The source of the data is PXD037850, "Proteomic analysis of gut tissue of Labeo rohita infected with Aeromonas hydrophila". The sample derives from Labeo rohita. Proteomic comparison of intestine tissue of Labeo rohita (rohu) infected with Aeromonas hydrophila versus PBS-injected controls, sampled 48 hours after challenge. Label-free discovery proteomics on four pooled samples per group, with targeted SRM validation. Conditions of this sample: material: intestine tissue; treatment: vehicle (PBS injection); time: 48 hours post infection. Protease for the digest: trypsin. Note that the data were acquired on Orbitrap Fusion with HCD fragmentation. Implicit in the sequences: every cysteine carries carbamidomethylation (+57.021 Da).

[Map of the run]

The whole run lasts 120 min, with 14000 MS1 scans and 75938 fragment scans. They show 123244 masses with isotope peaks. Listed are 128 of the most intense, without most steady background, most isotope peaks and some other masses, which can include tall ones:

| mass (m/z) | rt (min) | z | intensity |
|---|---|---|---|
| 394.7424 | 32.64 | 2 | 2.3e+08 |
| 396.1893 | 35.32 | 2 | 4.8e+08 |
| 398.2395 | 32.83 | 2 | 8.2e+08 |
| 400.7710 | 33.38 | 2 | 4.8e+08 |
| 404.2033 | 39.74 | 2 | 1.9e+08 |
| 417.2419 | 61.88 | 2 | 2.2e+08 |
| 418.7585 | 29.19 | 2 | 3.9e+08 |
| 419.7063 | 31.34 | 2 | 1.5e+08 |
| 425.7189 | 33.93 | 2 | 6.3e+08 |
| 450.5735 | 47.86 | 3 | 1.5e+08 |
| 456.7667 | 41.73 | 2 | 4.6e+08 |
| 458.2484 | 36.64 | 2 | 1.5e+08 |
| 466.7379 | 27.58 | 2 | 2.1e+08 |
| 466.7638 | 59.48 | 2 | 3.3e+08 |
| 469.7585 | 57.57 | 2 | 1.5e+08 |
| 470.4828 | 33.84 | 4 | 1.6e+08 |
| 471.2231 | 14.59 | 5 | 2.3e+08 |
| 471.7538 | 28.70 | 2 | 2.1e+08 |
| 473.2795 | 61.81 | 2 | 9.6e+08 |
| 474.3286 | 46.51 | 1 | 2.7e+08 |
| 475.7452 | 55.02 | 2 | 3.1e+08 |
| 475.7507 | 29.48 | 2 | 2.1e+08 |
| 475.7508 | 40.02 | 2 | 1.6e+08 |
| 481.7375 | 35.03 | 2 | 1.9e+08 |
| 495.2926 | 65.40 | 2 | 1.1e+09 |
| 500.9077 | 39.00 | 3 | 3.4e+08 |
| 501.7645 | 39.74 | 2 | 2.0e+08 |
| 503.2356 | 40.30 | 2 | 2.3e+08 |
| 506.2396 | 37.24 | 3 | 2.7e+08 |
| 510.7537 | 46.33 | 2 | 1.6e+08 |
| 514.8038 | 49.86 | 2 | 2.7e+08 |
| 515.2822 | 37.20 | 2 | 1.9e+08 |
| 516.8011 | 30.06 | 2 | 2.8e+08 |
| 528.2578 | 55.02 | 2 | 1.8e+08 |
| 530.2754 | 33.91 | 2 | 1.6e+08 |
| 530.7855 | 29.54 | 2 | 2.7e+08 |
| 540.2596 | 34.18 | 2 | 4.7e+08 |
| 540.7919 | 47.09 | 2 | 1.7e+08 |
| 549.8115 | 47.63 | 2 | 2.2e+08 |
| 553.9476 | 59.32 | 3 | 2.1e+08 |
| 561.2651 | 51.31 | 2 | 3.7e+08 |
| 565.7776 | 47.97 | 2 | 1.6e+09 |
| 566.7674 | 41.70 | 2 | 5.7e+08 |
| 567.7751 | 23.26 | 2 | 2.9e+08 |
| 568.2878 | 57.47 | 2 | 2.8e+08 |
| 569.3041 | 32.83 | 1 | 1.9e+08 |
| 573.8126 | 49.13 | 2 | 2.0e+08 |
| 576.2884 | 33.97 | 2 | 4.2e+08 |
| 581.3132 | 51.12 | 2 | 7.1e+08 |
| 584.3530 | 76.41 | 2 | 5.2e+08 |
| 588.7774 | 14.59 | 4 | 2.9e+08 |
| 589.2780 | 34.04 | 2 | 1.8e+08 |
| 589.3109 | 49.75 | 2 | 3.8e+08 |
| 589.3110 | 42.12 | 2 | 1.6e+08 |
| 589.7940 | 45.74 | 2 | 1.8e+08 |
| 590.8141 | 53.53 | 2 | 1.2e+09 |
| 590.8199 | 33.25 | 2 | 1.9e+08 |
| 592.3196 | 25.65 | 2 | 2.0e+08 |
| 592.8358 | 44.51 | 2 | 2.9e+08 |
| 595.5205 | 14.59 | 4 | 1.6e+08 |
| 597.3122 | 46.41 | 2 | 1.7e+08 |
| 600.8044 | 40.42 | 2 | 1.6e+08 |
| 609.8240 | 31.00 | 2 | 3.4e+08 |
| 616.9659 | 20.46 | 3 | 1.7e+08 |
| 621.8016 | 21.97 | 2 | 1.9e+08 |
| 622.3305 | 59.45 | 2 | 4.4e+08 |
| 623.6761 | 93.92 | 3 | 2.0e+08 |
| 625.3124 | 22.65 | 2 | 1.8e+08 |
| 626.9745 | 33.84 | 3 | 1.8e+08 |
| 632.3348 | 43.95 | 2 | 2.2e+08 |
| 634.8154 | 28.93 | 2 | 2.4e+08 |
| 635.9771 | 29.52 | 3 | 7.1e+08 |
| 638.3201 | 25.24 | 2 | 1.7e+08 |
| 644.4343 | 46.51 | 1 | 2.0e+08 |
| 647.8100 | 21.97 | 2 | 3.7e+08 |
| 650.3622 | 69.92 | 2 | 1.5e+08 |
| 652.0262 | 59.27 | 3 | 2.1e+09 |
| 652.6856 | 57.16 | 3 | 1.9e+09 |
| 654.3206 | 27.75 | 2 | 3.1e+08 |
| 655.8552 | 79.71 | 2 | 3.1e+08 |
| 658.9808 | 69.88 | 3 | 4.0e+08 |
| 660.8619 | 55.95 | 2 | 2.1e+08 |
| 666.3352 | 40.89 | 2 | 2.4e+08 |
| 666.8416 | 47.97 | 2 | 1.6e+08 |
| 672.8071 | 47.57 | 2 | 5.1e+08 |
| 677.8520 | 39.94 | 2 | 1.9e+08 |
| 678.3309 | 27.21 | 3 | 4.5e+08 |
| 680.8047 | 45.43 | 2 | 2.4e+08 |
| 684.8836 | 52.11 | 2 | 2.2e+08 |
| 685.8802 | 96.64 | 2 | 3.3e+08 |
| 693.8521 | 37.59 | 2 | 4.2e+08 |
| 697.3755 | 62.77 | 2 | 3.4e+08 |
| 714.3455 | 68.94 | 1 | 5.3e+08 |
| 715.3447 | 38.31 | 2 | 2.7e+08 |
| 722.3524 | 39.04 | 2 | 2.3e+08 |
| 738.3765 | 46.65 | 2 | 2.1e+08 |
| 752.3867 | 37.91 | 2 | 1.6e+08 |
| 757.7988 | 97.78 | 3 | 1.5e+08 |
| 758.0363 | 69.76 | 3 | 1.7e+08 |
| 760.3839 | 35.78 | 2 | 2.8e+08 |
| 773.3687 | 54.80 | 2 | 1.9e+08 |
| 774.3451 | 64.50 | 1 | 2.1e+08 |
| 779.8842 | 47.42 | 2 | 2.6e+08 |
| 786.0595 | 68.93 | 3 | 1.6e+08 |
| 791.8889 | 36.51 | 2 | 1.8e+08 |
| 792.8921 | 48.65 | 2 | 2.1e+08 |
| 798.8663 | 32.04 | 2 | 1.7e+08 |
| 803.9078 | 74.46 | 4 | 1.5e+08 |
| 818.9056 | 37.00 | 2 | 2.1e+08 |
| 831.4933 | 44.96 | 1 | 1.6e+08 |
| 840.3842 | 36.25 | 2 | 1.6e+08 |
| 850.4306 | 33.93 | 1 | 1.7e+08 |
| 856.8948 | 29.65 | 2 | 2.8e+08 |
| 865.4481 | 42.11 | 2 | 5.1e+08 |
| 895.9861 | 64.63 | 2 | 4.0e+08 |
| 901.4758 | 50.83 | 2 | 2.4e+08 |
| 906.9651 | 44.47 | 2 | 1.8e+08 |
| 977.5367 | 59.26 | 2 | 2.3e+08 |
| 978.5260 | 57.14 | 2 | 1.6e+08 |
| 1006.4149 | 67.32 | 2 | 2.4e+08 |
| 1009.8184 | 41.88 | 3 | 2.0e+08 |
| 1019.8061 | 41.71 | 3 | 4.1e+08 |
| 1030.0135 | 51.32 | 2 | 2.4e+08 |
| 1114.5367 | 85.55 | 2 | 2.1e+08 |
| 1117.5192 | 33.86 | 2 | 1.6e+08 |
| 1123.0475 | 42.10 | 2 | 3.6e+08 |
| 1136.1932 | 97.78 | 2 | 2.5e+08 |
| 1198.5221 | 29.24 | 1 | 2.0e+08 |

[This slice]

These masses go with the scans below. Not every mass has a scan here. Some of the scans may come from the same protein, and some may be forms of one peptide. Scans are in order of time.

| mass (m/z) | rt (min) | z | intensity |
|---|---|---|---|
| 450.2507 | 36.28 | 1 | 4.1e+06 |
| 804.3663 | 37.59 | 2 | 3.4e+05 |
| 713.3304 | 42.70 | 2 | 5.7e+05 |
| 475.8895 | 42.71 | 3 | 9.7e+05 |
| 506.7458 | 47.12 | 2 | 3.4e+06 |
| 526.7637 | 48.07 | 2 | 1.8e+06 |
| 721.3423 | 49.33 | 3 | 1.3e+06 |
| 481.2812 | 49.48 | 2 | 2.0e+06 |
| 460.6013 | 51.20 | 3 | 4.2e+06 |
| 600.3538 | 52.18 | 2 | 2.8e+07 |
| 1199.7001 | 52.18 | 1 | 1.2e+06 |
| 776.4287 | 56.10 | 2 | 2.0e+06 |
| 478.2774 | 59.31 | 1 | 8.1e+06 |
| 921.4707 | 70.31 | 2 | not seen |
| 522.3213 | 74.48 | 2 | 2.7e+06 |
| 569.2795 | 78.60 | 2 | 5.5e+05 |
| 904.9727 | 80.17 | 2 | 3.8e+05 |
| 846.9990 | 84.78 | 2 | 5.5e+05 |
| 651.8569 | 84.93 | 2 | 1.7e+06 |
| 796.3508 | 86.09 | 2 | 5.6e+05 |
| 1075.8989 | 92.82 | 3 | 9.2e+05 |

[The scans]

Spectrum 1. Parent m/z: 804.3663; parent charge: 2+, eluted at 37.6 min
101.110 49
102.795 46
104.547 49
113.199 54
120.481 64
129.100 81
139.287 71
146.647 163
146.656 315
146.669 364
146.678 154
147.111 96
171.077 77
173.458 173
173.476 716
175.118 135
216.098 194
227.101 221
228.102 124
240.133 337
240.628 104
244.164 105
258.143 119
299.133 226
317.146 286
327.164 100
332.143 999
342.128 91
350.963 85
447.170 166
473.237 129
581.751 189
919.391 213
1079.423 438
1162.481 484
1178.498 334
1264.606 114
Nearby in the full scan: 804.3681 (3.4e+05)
Ranked matches:
1. TNTLVCTETDDNPK (0.99)
Peaks accounted for: {"y1+": 147.111, "b2+": 216.098, "y2+": 244.164, "b3-H2O+": 299.133, "b3+": 317.146, "TET internal": 332.143, "TETD internal": 447.170, "y4+": 473.237, "y8+": 919.391, "y9+": 1079.423, "y10+": 1178.498}

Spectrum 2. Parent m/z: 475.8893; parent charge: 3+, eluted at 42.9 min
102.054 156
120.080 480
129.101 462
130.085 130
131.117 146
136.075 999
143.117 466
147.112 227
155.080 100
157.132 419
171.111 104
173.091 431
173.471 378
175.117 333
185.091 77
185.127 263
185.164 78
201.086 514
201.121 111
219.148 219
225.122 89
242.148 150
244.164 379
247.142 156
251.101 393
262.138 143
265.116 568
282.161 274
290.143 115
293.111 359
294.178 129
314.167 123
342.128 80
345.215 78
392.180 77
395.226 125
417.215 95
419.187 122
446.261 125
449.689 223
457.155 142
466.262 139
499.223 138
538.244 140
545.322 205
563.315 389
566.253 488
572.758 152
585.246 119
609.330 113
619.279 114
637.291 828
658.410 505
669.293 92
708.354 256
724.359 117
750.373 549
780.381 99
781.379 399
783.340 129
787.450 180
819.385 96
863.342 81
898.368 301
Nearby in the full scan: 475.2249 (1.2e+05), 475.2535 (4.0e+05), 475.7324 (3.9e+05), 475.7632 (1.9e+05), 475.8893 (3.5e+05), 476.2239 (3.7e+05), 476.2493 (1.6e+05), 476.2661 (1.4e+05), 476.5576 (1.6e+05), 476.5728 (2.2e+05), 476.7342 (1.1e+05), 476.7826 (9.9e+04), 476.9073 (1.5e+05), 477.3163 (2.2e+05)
Ranked matches:
1. DYKPDEDPATFK (0.99)
Peaks accounted for: {"immonium E": 102.054, "immonium F": 120.080, "y1-H2O+": 129.101, "y1-NH3+": 130.085, "immonium Y": 136.075, "y1+": 147.112, "y4-NH3++": 225.122, "a2+": 251.101, "y5++": 282.161, "y2+": 294.178, "PDE internal": 342.128, "y3+": 395.226, "PDED internal": 457.155, "y4+": 466.262, "y5+": 563.315, "b7+": 863.342}
Likely co-fragmented peptide: AEIAFEDR [z=2] - y1+ 175.117, b2+ 201.086, y2+ 290.143, b3+ 314.167, y3+ 419.187, y4+ 566.253, y5+ 637.291, y6+ 750.373

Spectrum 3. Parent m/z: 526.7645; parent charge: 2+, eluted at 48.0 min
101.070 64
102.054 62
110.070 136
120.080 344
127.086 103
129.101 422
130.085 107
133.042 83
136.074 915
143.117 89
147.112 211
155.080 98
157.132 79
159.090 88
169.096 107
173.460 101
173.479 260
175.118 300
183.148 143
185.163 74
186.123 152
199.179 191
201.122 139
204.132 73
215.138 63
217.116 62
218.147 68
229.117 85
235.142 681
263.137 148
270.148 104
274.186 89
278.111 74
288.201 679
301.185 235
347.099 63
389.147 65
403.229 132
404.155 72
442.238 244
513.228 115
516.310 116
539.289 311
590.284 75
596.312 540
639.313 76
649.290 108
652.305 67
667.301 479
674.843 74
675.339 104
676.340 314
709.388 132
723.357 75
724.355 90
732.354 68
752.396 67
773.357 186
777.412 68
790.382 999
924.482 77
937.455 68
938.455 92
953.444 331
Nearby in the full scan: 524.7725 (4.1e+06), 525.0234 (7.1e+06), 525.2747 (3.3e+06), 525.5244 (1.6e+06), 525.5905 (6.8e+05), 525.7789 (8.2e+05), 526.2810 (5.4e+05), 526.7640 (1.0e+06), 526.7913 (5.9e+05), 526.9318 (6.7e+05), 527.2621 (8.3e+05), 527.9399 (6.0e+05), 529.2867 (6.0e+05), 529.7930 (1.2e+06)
Ranked matches:
1. VYNCLDIR (0.99)
Peaks accounted for: {"immonium C(cam)": 133.042, "immonium Y": 136.074, "y1+": 175.118, "LD-CO internal": 201.122, "LD internal": 229.117, "a2+": 235.142, "b2+": 263.137, "YN internal": 278.111, "y2+": 288.201, "CLD internal": 389.147, "y3+": 403.229, "y4+": 516.310, "y5+": 676.340, "y6-NH3+": 773.357, "y6+": 790.382, "y7+": 953.444}

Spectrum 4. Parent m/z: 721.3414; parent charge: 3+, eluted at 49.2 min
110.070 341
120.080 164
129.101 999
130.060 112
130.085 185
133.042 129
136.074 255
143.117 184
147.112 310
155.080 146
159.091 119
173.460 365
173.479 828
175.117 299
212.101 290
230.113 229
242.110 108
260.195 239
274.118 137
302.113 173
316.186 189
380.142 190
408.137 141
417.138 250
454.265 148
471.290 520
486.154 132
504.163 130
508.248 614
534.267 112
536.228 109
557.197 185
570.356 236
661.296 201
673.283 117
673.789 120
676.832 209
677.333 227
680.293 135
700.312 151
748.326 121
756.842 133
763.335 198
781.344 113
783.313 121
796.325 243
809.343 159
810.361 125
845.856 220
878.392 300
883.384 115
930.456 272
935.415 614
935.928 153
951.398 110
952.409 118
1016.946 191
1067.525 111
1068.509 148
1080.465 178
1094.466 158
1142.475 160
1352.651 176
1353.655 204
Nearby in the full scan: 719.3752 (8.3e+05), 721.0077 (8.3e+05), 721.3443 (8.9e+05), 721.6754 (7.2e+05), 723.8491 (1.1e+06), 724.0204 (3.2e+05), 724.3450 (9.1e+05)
Ranked matches: not identified

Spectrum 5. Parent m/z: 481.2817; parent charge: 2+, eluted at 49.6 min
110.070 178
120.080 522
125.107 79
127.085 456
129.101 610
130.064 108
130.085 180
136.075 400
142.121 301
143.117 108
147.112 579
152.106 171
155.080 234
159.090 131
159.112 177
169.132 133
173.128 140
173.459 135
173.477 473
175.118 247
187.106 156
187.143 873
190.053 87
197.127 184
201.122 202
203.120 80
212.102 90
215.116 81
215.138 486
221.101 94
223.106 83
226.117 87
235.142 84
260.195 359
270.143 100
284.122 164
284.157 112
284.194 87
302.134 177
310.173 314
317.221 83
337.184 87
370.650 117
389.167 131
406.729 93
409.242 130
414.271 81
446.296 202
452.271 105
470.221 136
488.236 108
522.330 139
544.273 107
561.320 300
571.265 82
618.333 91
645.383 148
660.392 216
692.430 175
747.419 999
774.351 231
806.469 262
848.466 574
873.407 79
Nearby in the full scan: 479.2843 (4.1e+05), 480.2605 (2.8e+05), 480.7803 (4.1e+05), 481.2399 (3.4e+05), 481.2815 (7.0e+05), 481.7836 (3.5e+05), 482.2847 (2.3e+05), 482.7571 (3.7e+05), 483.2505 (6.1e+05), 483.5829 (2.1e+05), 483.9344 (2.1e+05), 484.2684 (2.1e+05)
Ranked matches:
1. LTSVDSVLK (0.99)
Peaks accounted for: {"y1-H2O+": 129.101, "y1-NH3+": 130.085, "y1+": 147.112, "a2+": 187.143, "b2-H2O+": 197.127, "b2+": 215.138, "y2+": 260.195, "SVD-H2O internal": 284.122, "b3-H2O+": 284.157, "SVD internal": 302.134, "y4+": 446.296, "y5+": 561.320, "y6+": 660.392, "y7+": 747.419, "y8+": 848.466}

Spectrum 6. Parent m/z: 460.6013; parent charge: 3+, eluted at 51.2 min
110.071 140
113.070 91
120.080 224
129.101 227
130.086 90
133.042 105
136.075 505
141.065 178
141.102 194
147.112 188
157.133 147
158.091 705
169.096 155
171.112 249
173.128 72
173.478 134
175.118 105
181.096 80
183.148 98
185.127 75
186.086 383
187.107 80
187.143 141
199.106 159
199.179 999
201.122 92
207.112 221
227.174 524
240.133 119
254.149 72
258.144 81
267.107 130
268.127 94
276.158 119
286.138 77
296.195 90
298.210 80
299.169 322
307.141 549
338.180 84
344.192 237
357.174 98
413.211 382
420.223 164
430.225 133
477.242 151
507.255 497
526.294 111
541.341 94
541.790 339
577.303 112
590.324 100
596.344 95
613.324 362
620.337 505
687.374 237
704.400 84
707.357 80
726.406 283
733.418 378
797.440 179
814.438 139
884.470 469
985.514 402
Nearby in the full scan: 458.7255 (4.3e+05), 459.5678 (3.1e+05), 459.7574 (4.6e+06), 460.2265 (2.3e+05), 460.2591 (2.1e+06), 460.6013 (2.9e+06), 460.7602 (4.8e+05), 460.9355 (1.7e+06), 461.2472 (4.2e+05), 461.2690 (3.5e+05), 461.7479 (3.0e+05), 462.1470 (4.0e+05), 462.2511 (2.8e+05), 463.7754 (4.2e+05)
Ranked matches:
1. LLAPTSALSIHEK (0.99)
Peaks accounted for: {"immonium H": 110.071, "y1-H2O+": 129.101, "y1-NH3+": 130.086, "y1+": 147.112, "a2+": 199.179, "y3++": 207.112, "b2+": 227.174, "y2-H2O+": 258.144, "PTS-H2O internal": 268.127, "y2+": 276.158, "PTS internal": 286.138, "b3+": 298.210, "SIH internal": 338.180, "APTS internal": 357.174, "y3+": 413.211, "y4+": 526.294, "y10++": 541.790, "y11++": 577.303, "y5+": 613.324, "y6+": 726.406, "y7+": 797.440, "y8+": 884.470, "y9+": 985.514}
Likely co-fragmented peptide: NALLSLCK [z=2] - b2+ 186.086, b3+ 299.169, y2+ 307.141, y3+ 420.223, y4+ 507.255, y5+ 620.337, y6+ 733.418

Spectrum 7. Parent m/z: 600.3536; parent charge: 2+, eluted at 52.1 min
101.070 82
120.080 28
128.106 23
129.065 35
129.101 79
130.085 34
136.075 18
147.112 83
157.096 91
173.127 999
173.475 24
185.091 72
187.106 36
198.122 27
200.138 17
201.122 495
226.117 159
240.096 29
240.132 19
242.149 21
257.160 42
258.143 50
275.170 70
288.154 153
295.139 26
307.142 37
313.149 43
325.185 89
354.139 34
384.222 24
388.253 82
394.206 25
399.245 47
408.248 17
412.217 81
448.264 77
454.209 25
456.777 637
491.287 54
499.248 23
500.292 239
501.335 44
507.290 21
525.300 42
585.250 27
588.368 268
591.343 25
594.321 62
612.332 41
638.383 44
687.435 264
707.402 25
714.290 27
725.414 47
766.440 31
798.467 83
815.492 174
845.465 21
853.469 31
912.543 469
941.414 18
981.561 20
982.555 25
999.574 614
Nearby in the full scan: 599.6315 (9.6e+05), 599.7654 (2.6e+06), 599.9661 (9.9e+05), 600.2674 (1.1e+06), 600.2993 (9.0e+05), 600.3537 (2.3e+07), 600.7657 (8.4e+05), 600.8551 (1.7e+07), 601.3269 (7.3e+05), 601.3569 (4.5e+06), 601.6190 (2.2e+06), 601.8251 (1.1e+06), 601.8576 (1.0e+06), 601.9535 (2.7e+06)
Ranked matches:
1. TVSPQVSLLQK (0.99)
Peaks accounted for: {"immonium Q": 101.070, "y1-H2O+": 129.101, "y1-NH3+": 130.085, "y1+": 147.112, "SP-CO internal": 157.096, "a2+": 173.127, "SP internal": 185.091, "VS internal": 187.106, "PQ-CO internal": 198.122, "b2+": 201.122, "PQ internal": 226.117, "LQ internal": 242.149, "y2-H2O+": 257.160, "y2-NH3+": 258.143, "y2+": 275.170, "b3+": 288.154, "SPQ-H2O internal": 295.139, "SPQ internal": 313.149, "PQV internal": 325.185, "y3+": 388.253, "y7-H2O++": 399.245, "y7++": 408.248, "VSPQ internal": 412.217, "y8-NH3++": 448.264, "y8++": 456.777, "y9-H2O++": 491.287, "y9++": 500.292, "y4+": 501.335, "PQVSL internal": 525.300, "y5+": 588.368, "precursor-H2O++": 591.343, "b6-H2O+": 594.321, "b6+": 612.332, "PQVSLL internal": 638.383, "y6+": 687.435, "y7-NH3+": 798.467, "y7+": 815.492, "y8+": 912.543, "y9-H2O+": 981.561, "y9-NH3+": 982.555, "y9+": 999.574}
Likely co-fragmented peptide: EQNLEMFCK [z=2] - y2+ 307.142, y3+ 454.209, y4+ 585.250, y5+ 714.290, y7+ 941.414

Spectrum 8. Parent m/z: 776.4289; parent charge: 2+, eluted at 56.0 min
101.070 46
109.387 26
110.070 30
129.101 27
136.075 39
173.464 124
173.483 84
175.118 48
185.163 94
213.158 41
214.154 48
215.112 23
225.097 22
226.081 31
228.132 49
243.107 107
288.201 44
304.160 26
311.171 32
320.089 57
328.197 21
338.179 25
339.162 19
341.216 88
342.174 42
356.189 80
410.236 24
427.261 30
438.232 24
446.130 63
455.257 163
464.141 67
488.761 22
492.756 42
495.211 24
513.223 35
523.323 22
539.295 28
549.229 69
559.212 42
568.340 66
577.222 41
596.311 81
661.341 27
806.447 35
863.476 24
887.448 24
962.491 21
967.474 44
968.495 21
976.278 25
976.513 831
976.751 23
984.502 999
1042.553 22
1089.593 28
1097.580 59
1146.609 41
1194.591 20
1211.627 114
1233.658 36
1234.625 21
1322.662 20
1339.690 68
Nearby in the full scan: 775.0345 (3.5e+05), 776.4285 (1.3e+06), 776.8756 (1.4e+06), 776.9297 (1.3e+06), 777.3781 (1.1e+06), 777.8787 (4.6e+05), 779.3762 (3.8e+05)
Ranked matches:
1. IVQNIPNNELIER (0.99)
Peaks accounted for: {"immonium Q": 101.070, "y1+": 175.118, "a2+": 185.163, "b2+": 213.158, "QN-CO internal": 215.112, "VQ internal": 228.132, "QN internal": 243.107, "y2+": 304.160, "b3+": 341.216, "VQN internal": 342.174, "QNI internal": 356.189, "a4+": 427.261, "b4-NH3+": 438.232, "b4+": 455.257, "y8++": 492.756, "b5+": 568.340, "y11-H2O++": 661.341, "y7+": 887.448, "y8-NH3+": 967.474, "y8+": 984.502, "y9+": 1097.580, "y10-NH3+": 1194.591, "y10+": 1211.627, "y11-NH3+": 1322.662, "y11+": 1339.690}

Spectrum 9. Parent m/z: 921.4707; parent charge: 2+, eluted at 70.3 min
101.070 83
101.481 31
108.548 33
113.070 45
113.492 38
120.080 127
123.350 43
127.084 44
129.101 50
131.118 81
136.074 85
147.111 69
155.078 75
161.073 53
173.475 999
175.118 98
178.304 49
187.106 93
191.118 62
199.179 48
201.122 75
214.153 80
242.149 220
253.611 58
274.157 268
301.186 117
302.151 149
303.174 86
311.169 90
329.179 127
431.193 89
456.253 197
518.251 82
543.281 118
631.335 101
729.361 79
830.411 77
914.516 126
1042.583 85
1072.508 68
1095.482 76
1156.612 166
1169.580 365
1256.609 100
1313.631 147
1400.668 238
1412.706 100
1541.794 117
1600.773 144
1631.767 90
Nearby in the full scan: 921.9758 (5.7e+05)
Ranked matches:
1. LQSLSGSPEITWSPPSR (0.99)
Peaks accounted for: {"immonium Q": 101.070, "y1+": 175.118, "a2+": 214.153, "b2+": 242.149, "a3+": 301.186, "b3-H2O+": 311.169, "b3+": 329.179, "y4+": 456.253, "y5+": 543.281, "y6+": 729.361, "y7+": 830.411, "y10+": 1169.580, "y11+": 1256.609, "y12+": 1313.631, "y13+": 1400.668, "y15+": 1600.773}

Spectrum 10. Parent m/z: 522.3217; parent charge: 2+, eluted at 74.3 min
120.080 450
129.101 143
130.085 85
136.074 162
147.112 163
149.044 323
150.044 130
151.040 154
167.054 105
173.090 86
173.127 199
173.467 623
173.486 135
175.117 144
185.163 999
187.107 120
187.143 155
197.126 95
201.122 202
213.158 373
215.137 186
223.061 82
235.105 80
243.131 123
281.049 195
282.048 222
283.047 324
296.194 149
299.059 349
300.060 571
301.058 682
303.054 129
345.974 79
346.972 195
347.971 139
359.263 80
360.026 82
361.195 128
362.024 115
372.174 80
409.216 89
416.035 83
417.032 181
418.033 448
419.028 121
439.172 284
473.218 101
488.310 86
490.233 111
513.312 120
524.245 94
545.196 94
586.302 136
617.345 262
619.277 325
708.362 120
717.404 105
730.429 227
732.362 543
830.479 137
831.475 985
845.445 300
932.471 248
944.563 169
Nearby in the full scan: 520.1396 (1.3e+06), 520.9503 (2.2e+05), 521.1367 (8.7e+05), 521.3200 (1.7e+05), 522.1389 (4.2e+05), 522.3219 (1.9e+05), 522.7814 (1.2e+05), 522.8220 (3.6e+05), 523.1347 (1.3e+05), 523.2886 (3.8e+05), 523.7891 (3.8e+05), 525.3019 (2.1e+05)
Ranked matches:
1. VLTLEELVK (0.99)
Peaks accounted for: {"y1-H2O+": 129.101, "y1-NH3+": 130.085, "y1+": 147.112, "a2+": 185.163, "b2+": 213.158, "b3-H2O+": 296.194, "y3+": 359.263, "LEE internal": 372.174, "TLEE internal": 473.218, "precursor-H2O++": 513.312, "y5+": 617.345, "y6+": 730.429, "y7+": 831.475, "y8+": 944.563}

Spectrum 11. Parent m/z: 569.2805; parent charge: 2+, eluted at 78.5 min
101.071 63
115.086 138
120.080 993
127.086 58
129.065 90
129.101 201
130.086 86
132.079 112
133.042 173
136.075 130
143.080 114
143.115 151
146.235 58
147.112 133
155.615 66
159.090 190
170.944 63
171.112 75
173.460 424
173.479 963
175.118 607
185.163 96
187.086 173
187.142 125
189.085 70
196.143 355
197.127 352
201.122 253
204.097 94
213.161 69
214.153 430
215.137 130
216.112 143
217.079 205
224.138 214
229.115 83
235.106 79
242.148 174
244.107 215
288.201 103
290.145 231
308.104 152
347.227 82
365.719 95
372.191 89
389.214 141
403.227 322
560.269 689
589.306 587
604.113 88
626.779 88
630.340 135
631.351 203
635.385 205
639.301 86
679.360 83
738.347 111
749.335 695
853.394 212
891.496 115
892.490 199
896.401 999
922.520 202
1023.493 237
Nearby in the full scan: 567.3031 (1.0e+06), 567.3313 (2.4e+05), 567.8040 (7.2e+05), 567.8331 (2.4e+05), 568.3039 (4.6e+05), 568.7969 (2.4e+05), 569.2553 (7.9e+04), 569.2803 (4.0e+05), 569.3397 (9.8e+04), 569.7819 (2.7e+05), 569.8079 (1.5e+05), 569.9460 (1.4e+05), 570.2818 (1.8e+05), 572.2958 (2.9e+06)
Ranked matches:
1. QLFCWLDR (0.99)
Peaks accounted for: {"a1+": 101.071, "immonium F": 120.080, "immonium C(cam)": 133.042, "immonium W": 159.090, "y1+": 175.118, "LD-CO internal": 201.122, "a2+": 214.153, "b2-H2O+": 224.138, "LD internal": 229.115, "b2+": 242.148, "y2+": 290.145, "FC internal": 308.104, "b3-NH3+": 372.191, "b3+": 389.214, "y3+": 403.227, "precursor-H2O++": 560.269, "y4+": 589.306, "y5+": 749.335, "y6+": 896.401}

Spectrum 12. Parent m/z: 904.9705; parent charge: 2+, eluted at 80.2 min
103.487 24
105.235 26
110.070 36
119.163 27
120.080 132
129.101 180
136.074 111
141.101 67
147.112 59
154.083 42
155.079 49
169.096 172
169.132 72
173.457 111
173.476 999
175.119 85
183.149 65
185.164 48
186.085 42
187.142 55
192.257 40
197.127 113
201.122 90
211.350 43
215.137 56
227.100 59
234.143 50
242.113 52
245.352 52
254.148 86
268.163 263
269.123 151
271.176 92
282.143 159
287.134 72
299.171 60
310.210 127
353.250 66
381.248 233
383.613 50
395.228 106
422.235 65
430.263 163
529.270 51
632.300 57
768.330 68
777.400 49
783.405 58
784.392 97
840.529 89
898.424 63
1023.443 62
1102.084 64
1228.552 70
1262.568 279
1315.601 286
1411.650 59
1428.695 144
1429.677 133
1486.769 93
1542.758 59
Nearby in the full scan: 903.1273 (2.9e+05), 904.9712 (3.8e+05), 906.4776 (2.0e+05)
Ranked matches:
1. APVIISNCGIFNTFQK (0.90)
Peaks accounted for: {"immonium F": 120.080, "y1-H2O+": 129.101, "a2+": 141.101, "y1+": 147.112, "b2+": 169.096, "b3+": 268.163, "PVI internal": 310.210, "a4+": 353.250, "b4+": 381.248, "y3+": 422.235, "y6+": 784.392, "y11+": 1315.601, "y12-NH3+": 1411.650, "y12+": 1428.695}

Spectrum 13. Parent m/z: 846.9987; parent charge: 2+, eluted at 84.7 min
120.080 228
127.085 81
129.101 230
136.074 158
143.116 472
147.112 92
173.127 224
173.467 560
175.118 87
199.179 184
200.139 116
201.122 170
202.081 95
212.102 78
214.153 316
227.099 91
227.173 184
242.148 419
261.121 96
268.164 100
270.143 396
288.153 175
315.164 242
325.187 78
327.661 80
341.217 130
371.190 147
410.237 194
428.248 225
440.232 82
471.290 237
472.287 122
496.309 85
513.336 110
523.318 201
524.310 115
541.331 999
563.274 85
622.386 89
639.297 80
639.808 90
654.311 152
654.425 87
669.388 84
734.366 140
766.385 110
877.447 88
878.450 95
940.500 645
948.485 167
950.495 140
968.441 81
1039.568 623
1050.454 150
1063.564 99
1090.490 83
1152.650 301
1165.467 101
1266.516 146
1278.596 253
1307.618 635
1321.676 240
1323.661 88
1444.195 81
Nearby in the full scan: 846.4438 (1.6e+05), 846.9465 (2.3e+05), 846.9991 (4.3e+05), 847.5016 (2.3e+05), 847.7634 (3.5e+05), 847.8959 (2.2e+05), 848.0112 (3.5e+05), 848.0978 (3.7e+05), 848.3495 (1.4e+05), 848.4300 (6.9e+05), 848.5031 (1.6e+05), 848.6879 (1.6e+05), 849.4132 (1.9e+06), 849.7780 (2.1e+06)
Ranked matches:
1. LLSNLLVN(deam)GVQPPSLK (0.95)
Peaks accounted for: {"y1-H2O+": 129.101, "y1+": 147.112, "a2+": 199.179, "b2+": 227.173, "LSN internal": 315.164, "VQP internal": 325.187, "NLL internal": 341.217, "VN(deam)GV internal": 371.190, "b4-H2O+": 410.237, "b4+": 428.248, "a5+": 513.336, "b5-H2O+": 523.318, "b5-NH3+": 524.310, "b5+": 541.331, "b6+": 654.425, "y6+": 669.388, "y9+": 940.500, "y10+": 1039.568, "b11+": 1152.650}

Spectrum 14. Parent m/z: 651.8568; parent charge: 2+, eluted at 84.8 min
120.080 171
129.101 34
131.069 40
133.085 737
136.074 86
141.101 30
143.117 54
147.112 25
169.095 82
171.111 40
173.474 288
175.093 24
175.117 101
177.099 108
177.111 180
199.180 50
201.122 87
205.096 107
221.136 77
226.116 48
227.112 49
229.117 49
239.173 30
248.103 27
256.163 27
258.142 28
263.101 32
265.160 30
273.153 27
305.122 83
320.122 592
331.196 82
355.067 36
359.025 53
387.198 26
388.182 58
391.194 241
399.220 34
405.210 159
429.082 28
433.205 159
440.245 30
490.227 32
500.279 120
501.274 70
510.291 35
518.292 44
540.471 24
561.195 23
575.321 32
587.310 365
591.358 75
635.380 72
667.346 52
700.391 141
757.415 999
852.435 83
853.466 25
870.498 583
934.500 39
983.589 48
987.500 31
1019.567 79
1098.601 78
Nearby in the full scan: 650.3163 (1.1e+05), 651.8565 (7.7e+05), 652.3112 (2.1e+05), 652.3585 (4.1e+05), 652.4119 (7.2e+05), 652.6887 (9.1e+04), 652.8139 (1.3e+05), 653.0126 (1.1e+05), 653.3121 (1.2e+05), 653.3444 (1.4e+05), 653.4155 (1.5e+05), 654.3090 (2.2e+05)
Ranked matches:
1. GFDILGISPVER (0.99)
Peaks accounted for: {"immonium F": 120.080, "LG-CO internal": 143.117, "LG internal": 171.111, "y1+": 175.117, "a2+": 177.099, "IS internal": 201.122, "b2+": 205.096, "DI internal": 229.117, "GIS internal": 258.142, "FD internal": 263.101, "b3+": 320.122, "DILG internal": 399.220, "a4+": 405.210, "b4+": 433.205, "y4+": 500.279, "y5+": 587.310, "y6+": 700.391, "y7+": 757.415, "y8-NH3+": 853.466, "y8+": 870.498, "y9+": 983.589, "y10+": 1098.601}

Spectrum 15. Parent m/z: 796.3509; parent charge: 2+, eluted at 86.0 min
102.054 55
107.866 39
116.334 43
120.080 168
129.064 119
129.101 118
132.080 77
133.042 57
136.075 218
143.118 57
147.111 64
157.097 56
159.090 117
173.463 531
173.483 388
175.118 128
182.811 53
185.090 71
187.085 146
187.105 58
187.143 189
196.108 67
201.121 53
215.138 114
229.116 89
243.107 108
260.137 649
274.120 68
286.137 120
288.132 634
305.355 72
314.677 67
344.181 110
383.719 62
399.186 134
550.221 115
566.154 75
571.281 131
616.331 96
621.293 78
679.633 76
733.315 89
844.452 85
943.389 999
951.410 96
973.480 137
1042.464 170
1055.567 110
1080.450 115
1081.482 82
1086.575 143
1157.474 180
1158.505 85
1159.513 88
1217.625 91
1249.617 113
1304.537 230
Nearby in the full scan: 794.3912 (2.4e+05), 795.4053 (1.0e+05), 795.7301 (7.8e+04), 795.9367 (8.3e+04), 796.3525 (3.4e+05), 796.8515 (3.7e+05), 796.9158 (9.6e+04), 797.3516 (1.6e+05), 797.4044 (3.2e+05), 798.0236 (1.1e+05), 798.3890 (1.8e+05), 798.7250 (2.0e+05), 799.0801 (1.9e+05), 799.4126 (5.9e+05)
Ranked matches:
1. TWFDVPCDFNYK (0.99)
Peaks accounted for: {"immonium F": 120.080, "y1-H2O+": 129.101, "immonium C(cam)": 133.042, "immonium Y": 136.075, "y1+": 147.111, "immonium W": 159.090, "a2+": 260.137, "b2+": 288.132, "b4+": 550.221, "y4+": 571.281, "y7+": 943.389, "y8+": 1042.464, "y9+": 1157.474, "y10+": 1304.537}

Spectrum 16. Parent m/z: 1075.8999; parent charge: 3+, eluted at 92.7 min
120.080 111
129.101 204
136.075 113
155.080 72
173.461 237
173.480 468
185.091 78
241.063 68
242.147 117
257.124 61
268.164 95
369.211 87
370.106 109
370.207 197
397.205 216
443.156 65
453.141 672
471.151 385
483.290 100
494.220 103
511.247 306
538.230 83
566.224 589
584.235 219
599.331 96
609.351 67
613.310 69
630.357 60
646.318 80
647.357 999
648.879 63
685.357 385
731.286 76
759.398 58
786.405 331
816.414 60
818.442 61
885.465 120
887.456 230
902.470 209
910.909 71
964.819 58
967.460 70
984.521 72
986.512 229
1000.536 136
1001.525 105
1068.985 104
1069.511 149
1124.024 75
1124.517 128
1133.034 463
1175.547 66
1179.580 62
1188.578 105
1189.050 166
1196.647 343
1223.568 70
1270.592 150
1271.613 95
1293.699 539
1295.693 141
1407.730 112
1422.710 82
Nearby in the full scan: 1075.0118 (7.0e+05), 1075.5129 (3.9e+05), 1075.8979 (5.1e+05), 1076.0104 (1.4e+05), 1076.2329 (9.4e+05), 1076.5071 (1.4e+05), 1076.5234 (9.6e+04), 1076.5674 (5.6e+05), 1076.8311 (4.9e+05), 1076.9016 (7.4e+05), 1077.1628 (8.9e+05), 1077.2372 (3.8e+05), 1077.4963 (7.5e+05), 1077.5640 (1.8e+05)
Ranked matches:
1. LQQIFGEAISTAYPGLENPPLTVTPNQQAK (0.90)
Peaks accounted for: {"immonium F": 120.080, "y1-H2O+": 129.101, "immonium Y": 136.075, "b2+": 242.147, "PGL internal": 268.164, "b3+": 370.207, "PGLE internal": 397.205, "b4+": 483.290, "PGLEN internal": 511.247, "PPLTVT internal": 609.351, "b5+": 630.357, "y12++": 647.357, "y6+": 685.357, "y7+": 786.405, "b7+": 816.414, "y8+": 885.465, "b8+": 887.456, "y17++": 902.470, "y9+": 986.512, "b9+": 1000.536, "y11+": 1196.647, "y12+": 1293.699, "y13+": 1407.730, "b13+": 1422.710}

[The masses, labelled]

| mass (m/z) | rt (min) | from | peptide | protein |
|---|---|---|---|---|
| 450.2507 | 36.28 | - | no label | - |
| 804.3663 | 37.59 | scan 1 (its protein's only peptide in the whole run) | TNTLVCTETDDNPK | Xin actin-binding repeat-containing 2-like isoform X3 (A0A498NPK5) (rests on one peptide) |
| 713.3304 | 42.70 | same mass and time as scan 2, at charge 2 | DYKPDEDPATFK | Phosphatidylinositol transfer protein alpha isoform (A0A498LLS3) |
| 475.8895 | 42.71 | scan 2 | DYKPDEDPATFK | Phosphatidylinositol transfer protein alpha isoform (A0A498LLS3) |
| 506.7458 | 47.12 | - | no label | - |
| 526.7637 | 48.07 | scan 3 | VYNCLDIR | Arginine--tRNA ligase, cytoplasmic (A0A498LTZ7) |
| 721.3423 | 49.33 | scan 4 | no label | - |
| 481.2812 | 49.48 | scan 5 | LTSVDSVLK | Nck-associated protein 1 (A0A498N459) |
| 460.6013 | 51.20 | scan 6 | LLAPTSALSIHEK | Phosphatidylinositol transfer protein alpha isoform (A0A498LLS3) |
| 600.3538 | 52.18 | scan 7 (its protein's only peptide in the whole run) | TVSPQVSLLQK | Class I histocompatibility antigen, F10 alpha chain (A0ABQ8LBL9) (rests on one peptide) |
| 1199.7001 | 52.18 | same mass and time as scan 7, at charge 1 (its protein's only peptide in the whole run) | TVSPQVSLLQK | Class I histocompatibility antigen, F10 alpha chain (A0ABQ8LBL9) (rests on one peptide) |
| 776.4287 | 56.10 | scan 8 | IVQNIPNNELIER | Arginine--tRNA ligase, cytoplasmic (A0A498LTZ7) |
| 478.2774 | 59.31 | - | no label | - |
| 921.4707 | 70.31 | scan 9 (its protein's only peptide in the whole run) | LQSLSGSPEITWSPPSR | Disintegrin and metallo ase domain-containing 23 isoform X3 (A0A498LFS6) (rests on one peptide) |
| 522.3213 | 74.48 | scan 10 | VLTLEELVK | Arginine--tRNA ligase, cytoplasmic (A0A498LTZ7) |
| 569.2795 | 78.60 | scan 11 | QLFCWLDR | Phosphatidylinositol transfer protein alpha isoform (A0A498LLS3) |
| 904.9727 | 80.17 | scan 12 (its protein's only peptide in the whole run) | APVIISNCGIFNTFQK | All-trans-retinol 13,14-reductase (A0A498N1F3) (rests on one peptide) |
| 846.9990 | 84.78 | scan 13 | LLSNLLVN(deam)GVQPPSLK | Arginine--tRNA ligase, cytoplasmic (A0A498LTZ7) |
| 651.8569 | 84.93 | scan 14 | GFDILGISPVER | Arginine--tRNA ligase, cytoplasmic (A0A498LTZ7) |
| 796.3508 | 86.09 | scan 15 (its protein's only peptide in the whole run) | TWFDVPCDFNYK | C-type lectin domain family 4 member E (A0ABQ8LXD2) (rests on one peptide) |
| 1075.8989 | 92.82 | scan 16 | LQQIFGEAISTAYPGLENPPLTVTPNQQAK | Arginine--tRNA ligase, cytoplasmic (A0A498LTZ7) |

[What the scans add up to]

- Scans 2, 6 and 11: 3 peptides of Phosphatidylinositol transfer protein alpha isoform (ROHU_011884, A0A498LLS3). These scans cover residues 78-90, 157-168 and 231-238 of its 275 residues.
- Scans 3, 8, 10, 13, 14 and 16: 6 peptides of Arginine--tRNA ligase, cytoplasmic (ROHU_010560, A0A498LTZ7). These scans cover residues 8-37, 69-81, 102-117, 250-257, 413-421 and 576-587 of its 588 residues.